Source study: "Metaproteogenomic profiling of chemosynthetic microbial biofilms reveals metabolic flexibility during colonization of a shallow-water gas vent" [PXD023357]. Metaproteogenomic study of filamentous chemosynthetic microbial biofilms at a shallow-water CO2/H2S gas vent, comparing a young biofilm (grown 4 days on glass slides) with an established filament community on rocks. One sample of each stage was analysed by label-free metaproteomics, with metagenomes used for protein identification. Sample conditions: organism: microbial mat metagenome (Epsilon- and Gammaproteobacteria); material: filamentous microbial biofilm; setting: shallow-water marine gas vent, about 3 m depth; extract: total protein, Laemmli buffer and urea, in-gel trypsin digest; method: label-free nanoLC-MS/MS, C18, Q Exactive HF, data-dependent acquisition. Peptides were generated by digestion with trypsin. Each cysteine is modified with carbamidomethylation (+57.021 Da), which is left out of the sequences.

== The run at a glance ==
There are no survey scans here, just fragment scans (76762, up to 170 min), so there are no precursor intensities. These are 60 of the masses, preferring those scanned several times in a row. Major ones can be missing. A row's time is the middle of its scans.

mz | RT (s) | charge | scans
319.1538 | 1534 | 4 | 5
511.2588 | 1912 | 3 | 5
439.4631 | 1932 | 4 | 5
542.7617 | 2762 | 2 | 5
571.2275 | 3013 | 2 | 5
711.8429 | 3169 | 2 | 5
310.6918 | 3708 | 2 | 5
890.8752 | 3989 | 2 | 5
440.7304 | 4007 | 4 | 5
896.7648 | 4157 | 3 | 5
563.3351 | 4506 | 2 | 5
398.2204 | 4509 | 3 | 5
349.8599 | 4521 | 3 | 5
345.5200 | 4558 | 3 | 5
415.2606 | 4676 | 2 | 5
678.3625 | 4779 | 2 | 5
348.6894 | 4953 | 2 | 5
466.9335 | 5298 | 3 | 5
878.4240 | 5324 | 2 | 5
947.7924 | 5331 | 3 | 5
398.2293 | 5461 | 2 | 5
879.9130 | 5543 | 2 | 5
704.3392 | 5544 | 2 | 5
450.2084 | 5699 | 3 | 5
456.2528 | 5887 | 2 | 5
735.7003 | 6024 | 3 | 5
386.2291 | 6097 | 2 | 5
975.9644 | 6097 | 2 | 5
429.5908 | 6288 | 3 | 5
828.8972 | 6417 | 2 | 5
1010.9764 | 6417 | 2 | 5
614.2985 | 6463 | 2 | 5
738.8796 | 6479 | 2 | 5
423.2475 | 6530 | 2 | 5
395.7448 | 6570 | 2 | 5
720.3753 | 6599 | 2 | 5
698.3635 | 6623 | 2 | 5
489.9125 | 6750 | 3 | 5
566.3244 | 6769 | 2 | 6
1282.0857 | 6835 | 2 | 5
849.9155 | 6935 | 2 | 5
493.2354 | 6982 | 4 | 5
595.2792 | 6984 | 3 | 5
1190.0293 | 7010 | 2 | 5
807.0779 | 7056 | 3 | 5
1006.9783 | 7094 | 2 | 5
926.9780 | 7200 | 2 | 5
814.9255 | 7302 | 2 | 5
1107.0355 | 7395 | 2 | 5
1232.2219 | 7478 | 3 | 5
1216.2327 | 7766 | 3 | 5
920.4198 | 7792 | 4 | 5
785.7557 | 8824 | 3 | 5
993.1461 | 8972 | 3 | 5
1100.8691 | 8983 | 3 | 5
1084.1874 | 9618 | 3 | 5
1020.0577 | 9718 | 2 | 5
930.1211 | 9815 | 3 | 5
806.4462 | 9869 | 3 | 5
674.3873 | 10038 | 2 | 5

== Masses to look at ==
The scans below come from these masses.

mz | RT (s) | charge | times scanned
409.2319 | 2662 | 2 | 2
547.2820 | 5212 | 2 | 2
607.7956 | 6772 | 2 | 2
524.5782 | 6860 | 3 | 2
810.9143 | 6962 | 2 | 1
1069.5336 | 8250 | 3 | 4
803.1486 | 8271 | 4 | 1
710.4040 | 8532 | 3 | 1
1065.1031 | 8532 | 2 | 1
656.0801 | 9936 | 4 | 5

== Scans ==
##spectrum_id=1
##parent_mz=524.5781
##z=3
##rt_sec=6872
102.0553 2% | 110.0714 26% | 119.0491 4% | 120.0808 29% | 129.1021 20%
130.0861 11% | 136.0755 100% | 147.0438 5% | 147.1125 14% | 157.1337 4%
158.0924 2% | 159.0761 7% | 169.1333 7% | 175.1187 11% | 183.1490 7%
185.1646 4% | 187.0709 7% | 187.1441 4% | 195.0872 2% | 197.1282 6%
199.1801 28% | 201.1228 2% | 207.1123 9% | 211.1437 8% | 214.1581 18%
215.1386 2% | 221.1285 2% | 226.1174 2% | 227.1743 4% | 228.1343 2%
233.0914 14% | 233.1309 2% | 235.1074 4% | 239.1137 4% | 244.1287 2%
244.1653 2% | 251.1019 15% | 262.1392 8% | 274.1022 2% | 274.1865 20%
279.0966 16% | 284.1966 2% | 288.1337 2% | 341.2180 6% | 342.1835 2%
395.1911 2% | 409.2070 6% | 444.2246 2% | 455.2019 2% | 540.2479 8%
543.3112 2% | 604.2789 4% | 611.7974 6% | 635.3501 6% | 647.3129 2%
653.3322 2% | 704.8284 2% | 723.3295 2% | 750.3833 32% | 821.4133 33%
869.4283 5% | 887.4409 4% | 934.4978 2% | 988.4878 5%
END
Candidates, best first:
- YDASFTHPIMFS[Formyl]K - 90%
What each peak is: y1 at 147.1125, y2 at 262.1392, y3 at 409.2070, y4 at 540.2479, y5 at 653.3322, y6 at 750.3833, y7 at 887.4409, y7(2+) at 444.2246, y8 at 988.4878, y10(2+) at 611.7974, y11(2+) at 647.3129, y12(2+) at 704.8284, b2 at 279.0966, y1-H2O at 129.1021, y1-NH3 at 130.0861, y2-H2O at 244.1287, y7-H2O at 869.4283, a2 at 251.1019, internal AS at 159.0761, internal PI-CO at 183.1490, internal DA at 187.0709, internal SF-CO at 207.1123, internal PI at 211.1437, internal SF at 235.1074, internal TH at 239.1137, internal DAS at 274.1022, internal PIM at 342.1835, internal PIMFS[Formyl] at 604.2789, imm(H) at 110.0714, imm(F) at 120.0808, imm(Y) at 136.0755

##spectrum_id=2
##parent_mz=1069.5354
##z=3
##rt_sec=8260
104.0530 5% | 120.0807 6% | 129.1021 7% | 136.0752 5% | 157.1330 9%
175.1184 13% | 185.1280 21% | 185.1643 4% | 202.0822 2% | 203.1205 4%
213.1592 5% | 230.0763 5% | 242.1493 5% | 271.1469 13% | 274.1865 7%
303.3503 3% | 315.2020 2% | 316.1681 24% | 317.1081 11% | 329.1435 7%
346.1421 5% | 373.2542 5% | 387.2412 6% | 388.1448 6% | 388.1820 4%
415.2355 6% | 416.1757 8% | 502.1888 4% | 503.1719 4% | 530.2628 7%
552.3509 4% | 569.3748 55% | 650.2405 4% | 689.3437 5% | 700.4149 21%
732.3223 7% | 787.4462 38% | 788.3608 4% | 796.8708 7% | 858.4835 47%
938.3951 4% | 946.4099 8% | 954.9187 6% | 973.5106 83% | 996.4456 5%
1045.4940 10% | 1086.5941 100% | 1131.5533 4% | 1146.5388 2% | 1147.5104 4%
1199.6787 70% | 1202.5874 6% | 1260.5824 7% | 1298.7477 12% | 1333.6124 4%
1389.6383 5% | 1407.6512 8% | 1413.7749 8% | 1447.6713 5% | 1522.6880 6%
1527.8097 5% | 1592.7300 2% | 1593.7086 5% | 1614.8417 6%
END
Candidates, best first:
- LAMVDSDK[Methyl]GQSNFNASNDVIIDASMPVVVR - 40%
- LAMVDSD[Methyl]KGQSNFNASNDVIIDASMPVVVR - 20%
Positional isomers that this scan does not fully resolve.
What each peak is (top candidate): y1 at 175.1184, y2 at 274.1865, y3 at 373.2542, y5 at 569.3748, y6 at 700.4149, y7 at 787.4462, y8 at 858.4835, y9 at 973.5106, y10 at 1086.5941, y11 at 1199.6787, y12 at 1298.7477, y13 at 1413.7749, y14 at 1527.8097, y15 at 1614.8417, b2 at 185.1280, b3 at 316.1681, b4 at 415.2355, b5 at 530.2628, b7 at 732.3223, b11 at 1146.5388, b12 at 1260.5824, b13 at 1407.6512, b15 at 1592.7300, b15(2+) at 796.8708, b18(2+) at 954.9187, y5-NH3 at 552.3509, b13-H2O at 1389.6383, b15-NH3(2+) at 788.3608, b18-NH3(2+) at 946.4099, a2 at 157.1330, a4 at 387.2412, internal VI-CO at 185.1643, internal SN at 202.0822, internal VI at 213.1592, internal ND at 230.0763, internal SND at 317.1081, internal NDV at 329.1435, internal MVD at 346.1421, internal ASND at 388.1448, internal SNDV at 416.1757, imm(M) at 104.0530, imm(F) at 120.0807

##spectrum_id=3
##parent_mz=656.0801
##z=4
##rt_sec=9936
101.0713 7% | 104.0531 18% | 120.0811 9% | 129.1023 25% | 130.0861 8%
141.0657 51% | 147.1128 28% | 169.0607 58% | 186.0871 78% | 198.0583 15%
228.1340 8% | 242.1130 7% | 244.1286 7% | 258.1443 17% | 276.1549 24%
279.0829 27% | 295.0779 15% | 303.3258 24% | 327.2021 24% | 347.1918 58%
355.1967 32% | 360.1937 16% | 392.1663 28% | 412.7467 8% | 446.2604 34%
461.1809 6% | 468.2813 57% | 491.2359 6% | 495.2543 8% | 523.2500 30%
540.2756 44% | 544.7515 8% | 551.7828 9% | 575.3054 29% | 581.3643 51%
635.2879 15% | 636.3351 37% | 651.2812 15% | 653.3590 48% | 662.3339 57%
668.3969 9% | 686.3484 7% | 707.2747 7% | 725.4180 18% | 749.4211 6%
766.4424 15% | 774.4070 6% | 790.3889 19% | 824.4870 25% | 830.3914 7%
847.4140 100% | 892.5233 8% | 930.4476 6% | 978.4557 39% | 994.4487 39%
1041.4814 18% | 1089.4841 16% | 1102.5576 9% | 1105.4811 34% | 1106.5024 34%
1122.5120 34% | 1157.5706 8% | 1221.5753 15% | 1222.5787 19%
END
Candidates, best first: unidentified

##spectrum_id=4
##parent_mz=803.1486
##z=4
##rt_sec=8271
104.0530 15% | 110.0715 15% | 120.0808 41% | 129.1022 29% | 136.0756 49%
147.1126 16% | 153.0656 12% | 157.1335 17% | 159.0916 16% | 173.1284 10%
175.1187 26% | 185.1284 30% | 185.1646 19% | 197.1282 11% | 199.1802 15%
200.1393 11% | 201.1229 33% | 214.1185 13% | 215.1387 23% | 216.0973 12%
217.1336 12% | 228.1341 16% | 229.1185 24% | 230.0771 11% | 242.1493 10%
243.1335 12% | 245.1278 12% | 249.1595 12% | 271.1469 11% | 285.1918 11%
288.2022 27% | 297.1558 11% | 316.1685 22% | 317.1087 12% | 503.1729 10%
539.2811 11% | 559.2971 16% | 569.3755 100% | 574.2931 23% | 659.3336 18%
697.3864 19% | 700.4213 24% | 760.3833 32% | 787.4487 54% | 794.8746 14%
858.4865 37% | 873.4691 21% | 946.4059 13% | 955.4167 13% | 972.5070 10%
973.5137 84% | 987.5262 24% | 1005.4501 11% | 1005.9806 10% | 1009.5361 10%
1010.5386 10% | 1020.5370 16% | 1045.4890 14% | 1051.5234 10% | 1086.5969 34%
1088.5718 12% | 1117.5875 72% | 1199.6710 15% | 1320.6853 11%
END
Candidates, best first:
- LAM[Oxidation]VDSDKGQSNFNASNDVIIDASMPVVVR via the M+1 peak - 90%
What each peak is: y1 at 175.1187, y5 at 569.3755, y5(2+) at 285.1918, y6 at 700.4213, y7 at 787.4487, y8 at 858.4865, y9 at 973.5137, y10 at 1086.5969, y11 at 1199.6710, b2 at 185.1284, b19(2+) at 1005.4501, a2 at 157.1335, internal SND at 317.1087, imm(M) at 104.0530, imm(F) at 120.0808

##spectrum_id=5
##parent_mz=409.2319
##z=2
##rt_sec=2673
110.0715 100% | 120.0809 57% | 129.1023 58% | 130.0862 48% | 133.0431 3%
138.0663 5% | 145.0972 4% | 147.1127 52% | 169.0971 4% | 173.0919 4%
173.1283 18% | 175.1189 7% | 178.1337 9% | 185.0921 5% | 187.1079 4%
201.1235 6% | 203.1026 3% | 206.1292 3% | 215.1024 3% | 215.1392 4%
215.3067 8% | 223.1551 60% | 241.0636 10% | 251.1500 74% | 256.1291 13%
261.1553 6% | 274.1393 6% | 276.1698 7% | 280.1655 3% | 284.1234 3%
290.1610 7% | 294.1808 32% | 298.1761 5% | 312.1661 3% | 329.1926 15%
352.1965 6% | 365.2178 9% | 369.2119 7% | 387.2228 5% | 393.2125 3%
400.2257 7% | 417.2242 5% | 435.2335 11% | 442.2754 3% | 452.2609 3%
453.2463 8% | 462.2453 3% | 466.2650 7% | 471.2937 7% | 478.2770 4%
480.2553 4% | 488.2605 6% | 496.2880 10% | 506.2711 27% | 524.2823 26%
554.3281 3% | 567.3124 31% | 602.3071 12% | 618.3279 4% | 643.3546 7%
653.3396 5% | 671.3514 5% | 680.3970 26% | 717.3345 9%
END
Candidates, best first:
- HLTTAFK - 99%
What each peak is: y1 at 147.1127, y2 at 294.1808, y3 at 365.2178, y4 at 466.2650, y5 at 567.3124, y6 at 680.3970, b2 at 251.1500, b3 at 352.1965, b4 at 453.2463, b5 at 524.2823, b6 at 671.3514, y1-H2O at 129.1023, y1-NH3 at 130.0862, y2-H2O at 276.1698, b4-H2O at 435.2335, b5-H2O at 506.2711, b6-H2O at 653.3396, a2 at 223.1551, a5 at 496.2880, a6 at 643.3546, precursor-H2O(2+) at 400.2257, internal TA-CO at 145.0972, internal TA at 173.0919, internal TT-H2O at 185.0921, internal TT at 203.1026, internal LT at 215.1392, internal TTA-H2O at 256.1291, internal TTA at 274.1393, internal LTTA at 387.2228, imm(H) at 110.0715, imm(F) at 120.0809

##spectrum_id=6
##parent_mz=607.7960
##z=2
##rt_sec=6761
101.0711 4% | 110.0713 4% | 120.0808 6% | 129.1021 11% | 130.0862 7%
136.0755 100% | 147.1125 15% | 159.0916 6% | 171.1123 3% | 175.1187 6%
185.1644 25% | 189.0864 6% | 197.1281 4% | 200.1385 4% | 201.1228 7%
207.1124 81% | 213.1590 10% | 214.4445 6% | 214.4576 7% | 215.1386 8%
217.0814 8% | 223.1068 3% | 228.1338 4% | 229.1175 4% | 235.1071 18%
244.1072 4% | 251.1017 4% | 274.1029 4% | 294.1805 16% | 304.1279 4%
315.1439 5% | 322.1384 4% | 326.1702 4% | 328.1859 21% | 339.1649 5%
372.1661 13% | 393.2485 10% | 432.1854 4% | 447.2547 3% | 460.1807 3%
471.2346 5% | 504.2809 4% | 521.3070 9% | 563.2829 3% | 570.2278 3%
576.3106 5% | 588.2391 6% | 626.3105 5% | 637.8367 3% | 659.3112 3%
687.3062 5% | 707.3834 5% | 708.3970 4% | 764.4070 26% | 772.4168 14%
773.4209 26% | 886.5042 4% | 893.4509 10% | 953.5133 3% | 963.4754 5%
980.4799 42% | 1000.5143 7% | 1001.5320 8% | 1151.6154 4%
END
Candidates, best first:
- AYSEGWQVFK - 99%
What each peak is: y1 at 147.1125, y2 at 294.1805, y3 at 393.2485, y4 at 521.3070, y5 at 707.3834, y6 at 764.4070, y7 at 893.4509, y8 at 980.4799, b2 at 235.1071, b3 at 322.1384, y1-H2O at 129.1021, y1-NH3 at 130.0862, y4-NH3 at 504.2809, b3-H2O at 304.1279, a2 at 207.1124, internal SE-CO at 189.0864, internal QV-CO at 200.1385, internal SE at 217.0814, internal YS-CO at 223.1068, internal QV at 228.1338, internal GW at 244.1072, internal YS at 251.1017, internal SEG at 274.1029, internal WQ at 315.1439, internal GWQ at 372.1661, internal SEGW at 460.1807, internal GWQV at 471.2346, imm(Q) at 101.0711, imm(F) at 120.0808, imm(Y) at 136.0755, imm(W) at 159.0916

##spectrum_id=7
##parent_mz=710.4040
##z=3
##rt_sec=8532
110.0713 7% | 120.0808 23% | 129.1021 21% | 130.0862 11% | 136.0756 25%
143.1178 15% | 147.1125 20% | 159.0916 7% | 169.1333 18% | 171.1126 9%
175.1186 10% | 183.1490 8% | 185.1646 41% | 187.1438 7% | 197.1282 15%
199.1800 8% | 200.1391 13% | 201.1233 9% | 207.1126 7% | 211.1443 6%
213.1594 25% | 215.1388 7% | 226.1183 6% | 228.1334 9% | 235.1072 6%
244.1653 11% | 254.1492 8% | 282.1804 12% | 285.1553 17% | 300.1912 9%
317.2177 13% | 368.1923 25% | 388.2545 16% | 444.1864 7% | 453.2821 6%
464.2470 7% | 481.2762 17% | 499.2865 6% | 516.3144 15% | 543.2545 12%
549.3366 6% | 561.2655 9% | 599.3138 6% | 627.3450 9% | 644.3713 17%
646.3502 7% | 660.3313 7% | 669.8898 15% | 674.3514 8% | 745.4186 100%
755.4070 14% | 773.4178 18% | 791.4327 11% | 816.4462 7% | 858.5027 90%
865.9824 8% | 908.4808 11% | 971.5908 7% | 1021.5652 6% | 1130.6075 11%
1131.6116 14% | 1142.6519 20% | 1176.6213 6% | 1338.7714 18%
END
Candidates, best first:
- VLSFTGSVPVGNIITQQAGIK - 99%
What each peak is: y1 at 147.1125, y3 at 317.2177, y4 at 388.2545, y5 at 516.3144, y6 at 644.3713, y7 at 745.4186, y8 at 858.5027, y9 at 971.5908, y11 at 1142.6519, y13 at 1338.7714, y13(2+) at 669.8898, b2 at 213.1594, b3 at 300.1912, b8 at 791.4327, y1-H2O at 129.1021, y1-NH3 at 130.0862, y5-NH3 at 499.2865, y6-NH3 at 627.3450, b3-H2O at 282.1804, b7-H2O at 674.3514, b8-H2O at 773.4178, a2 at 185.1646, internal GI-CO at 143.1178, internal VP-CO at 169.1333, internal GI at 171.1126, internal IT-CO at 187.1438, internal VP at 197.1282, internal NI-CO at 200.1391, internal LS at 201.1233, internal SF-CO at 207.1126, internal IT at 215.1388, internal NI at 228.1334, internal SF at 235.1072, internal PVG at 254.1492, internal GNI at 285.1553, internal PVGN at 368.1923, internal PVGNI at 481.2762, imm(F) at 120.0808

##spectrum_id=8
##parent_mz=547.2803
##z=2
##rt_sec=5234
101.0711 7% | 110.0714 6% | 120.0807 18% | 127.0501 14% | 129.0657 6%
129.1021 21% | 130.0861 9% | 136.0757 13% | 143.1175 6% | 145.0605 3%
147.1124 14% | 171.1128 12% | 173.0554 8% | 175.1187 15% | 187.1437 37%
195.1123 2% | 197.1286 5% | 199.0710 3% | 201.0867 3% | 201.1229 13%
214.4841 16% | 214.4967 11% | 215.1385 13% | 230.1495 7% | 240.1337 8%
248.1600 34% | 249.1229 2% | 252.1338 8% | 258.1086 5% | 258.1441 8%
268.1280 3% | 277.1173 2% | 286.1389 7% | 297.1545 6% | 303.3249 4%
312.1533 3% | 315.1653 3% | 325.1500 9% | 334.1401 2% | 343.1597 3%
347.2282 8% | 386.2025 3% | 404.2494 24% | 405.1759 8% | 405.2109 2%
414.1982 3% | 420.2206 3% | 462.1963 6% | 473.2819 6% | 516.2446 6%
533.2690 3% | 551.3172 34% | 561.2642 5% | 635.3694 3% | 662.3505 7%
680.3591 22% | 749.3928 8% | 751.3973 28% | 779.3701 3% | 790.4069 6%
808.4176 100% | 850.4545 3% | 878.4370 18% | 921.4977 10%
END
Candidates, best first:
- GDLGAEFGVTK - 99%
What each peak is: y1 at 147.1124, y2 at 248.1600, y3 at 347.2282, y4 at 404.2494, y5 at 551.3172, y6 at 680.3591, y7 at 751.3973, y8 at 808.4176, y9 at 921.4977, b2 at 173.0554, b3 at 286.1389, b4 at 343.1597, b5 at 414.1982, y1-H2O at 129.1021, y1-NH3 at 130.0861, y2-H2O at 230.1495, y6-H2O at 662.3505, y8-H2O at 790.4069, b3-H2O at 268.1280, b4-H2O at 325.1500, a2 at 145.0605, a3 at 258.1441, a4 at 315.1653, a5 at 386.2025, internal GA-CO at 101.0711, internal GA at 129.0657, internal LG-CO at 143.1175, internal LG at 171.1128, internal AE at 201.0867, internal VT at 201.1229, internal EF-CO at 249.1229, internal GAE at 258.1086, internal EF at 277.1173, internal EFG at 334.1401, internal GAEF at 405.1759, internal FGVT at 405.2109, imm(F) at 120.0807

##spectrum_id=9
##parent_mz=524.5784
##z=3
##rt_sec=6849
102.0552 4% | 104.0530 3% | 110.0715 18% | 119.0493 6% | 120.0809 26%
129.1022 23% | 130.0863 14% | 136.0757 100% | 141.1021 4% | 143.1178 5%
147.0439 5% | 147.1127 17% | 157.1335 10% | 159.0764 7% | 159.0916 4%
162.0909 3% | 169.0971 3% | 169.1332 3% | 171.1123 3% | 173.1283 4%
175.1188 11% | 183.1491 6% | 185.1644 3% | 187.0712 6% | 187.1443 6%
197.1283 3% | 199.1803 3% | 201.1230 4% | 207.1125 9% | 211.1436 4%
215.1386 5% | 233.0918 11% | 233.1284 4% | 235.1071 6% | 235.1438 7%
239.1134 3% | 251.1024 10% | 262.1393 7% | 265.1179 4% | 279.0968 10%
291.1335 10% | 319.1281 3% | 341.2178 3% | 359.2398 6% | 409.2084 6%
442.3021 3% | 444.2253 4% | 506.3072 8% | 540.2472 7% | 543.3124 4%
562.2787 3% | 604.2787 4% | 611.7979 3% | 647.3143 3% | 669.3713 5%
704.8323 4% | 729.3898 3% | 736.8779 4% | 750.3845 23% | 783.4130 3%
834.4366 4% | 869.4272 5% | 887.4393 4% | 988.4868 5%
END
The same precursor as scan 1 and at about the same time. The peaks in common include that scan's y4, y6, y7, y7(2+), y8, y10(2+), y11(2+) and y12(2+).
Candidates, best first:
- YDASFTHPIMFS[Formyl]K - 90%
What each peak is: y1 at 147.1127, y2 at 262.1393, y3 at 409.2084, y4 at 540.2472, y6 at 750.3845, y7 at 887.4393, y7(2+) at 444.2253, y8 at 988.4868, y10(2+) at 611.7979, y11(2+) at 647.3143, y12(2+) at 704.8323, b2 at 279.0968, y1-H2O at 129.1022, y1-NH3 at 130.0863, y7-H2O at 869.4272, a2 at 251.1024, internal AS at 159.0764, internal PI-CO at 183.1491, internal DA at 187.0712, internal SF-CO at 207.1125, internal PI at 211.1436, internal SF at 235.1071, internal TH at 239.1134, internal PIMFS[Formyl] at 604.2787, imm(M) at 104.0530, imm(H) at 110.0715, imm(F) at 120.0809, imm(Y) at 136.0757

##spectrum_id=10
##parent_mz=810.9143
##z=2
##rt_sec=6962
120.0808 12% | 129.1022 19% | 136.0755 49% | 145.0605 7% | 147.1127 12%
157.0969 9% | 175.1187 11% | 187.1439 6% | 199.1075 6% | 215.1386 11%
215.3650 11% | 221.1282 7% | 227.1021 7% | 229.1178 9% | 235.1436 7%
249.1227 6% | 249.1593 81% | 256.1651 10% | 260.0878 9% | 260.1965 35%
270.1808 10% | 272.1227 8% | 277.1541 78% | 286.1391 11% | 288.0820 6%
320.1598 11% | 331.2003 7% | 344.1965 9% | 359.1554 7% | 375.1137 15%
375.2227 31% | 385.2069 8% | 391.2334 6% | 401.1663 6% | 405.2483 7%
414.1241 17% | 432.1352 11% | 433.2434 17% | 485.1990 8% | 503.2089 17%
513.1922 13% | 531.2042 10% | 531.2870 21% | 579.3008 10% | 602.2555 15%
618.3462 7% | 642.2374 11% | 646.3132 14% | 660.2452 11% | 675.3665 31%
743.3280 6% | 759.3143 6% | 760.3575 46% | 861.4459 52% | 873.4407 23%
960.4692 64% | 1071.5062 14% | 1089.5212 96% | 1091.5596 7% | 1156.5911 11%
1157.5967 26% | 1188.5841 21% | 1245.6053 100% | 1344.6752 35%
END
Candidates, best first: unknown

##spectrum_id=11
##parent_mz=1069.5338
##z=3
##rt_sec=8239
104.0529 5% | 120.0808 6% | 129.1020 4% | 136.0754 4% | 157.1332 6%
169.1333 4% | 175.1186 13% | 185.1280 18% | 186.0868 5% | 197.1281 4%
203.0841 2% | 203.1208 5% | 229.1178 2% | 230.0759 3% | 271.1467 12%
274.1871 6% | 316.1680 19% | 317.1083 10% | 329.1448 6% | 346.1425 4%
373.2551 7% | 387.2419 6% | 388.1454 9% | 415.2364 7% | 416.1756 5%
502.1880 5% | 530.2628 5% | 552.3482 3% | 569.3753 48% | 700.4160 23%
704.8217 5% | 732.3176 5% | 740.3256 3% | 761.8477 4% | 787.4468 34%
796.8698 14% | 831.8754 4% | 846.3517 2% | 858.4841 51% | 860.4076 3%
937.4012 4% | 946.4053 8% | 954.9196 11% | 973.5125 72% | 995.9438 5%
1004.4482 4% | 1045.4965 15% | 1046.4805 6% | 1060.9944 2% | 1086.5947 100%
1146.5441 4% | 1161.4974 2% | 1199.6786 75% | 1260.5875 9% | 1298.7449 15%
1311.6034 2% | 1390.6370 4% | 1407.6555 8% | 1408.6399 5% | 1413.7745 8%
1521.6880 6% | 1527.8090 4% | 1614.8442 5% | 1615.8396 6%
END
Candidates, best first: not identified

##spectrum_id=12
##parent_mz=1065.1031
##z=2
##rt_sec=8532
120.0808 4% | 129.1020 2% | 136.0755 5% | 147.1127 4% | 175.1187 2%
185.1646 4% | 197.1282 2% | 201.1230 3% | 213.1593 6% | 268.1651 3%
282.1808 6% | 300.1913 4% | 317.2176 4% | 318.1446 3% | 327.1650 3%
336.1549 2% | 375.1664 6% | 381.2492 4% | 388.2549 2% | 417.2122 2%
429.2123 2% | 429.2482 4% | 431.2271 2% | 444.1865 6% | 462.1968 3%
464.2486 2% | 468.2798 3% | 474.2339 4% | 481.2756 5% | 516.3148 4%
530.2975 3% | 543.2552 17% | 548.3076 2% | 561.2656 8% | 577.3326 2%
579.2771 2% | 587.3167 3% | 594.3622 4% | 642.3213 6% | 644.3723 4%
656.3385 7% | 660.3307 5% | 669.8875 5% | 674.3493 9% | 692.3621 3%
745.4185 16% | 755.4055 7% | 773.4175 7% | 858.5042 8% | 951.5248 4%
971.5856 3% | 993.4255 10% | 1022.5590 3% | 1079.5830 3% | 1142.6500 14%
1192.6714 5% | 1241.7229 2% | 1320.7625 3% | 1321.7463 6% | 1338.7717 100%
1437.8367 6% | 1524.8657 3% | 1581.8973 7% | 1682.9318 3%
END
The same neutral mass as scan 7, at another charge and at about the same time. Shared peaks include that scan's y5, y6, y7, y8, y9, y11, y13 and y13(2+).
Candidates, best first:
- VLSFTGSVPVGNIITQQAGIK - 99%
What each peak is: y1 at 147.1127, y3 at 317.2176, y4 at 388.2549, y5 at 516.3148, y6 at 644.3723, y7 at 745.4185, y8 at 858.5042, y9 at 971.5856, y11 at 1142.6500, y12 at 1241.7229, y13 at 1338.7717, y13(2+) at 669.8875, y14 at 1437.8367, y15 at 1524.8657, y16 at 1581.8973, y17 at 1682.9318, b2 at 213.1593, b3 at 300.1913, b5 at 548.3076, b7 at 692.3621, y1-H2O at 129.1020, y13-H2O at 1320.7625, y13-NH3 at 1321.7463, b3-H2O at 282.1808, b4-H2O at 429.2482, b5-H2O at 530.2975, b6-H2O at 587.3167, b7-H2O at 674.3493, b8-H2O at 773.4175, a2 at 185.1646, internal VP at 197.1282, internal LS at 201.1230, internal SFT-H2O at 318.1446, internal SFT at 336.1549, internal PVGNI at 481.2756, internal PVGNII at 594.3622, imm(F) at 120.0808

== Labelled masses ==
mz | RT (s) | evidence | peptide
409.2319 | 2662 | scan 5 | HLTTAFK
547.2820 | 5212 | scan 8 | GDLGAEFGVTK
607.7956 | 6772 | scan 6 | AYSEGWQVFK
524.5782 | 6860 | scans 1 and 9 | YDASFTHPIMFS[Formyl]K
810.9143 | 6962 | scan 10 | not assigned
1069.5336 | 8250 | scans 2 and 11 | LAMVDSDK[Methyl]GQSNFNASNDVIIDASMPVVVR (only a guess)
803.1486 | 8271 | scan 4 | LAM[Oxidation]VDSDKGQSNFNASNDVIIDASMPVVVR via the M+1 peak
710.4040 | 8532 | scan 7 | VLSFTGSVPVGNIITQQAGIK
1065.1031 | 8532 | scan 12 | VLSFTGSVPVGNIITQQAGIK
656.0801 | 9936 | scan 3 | not assigned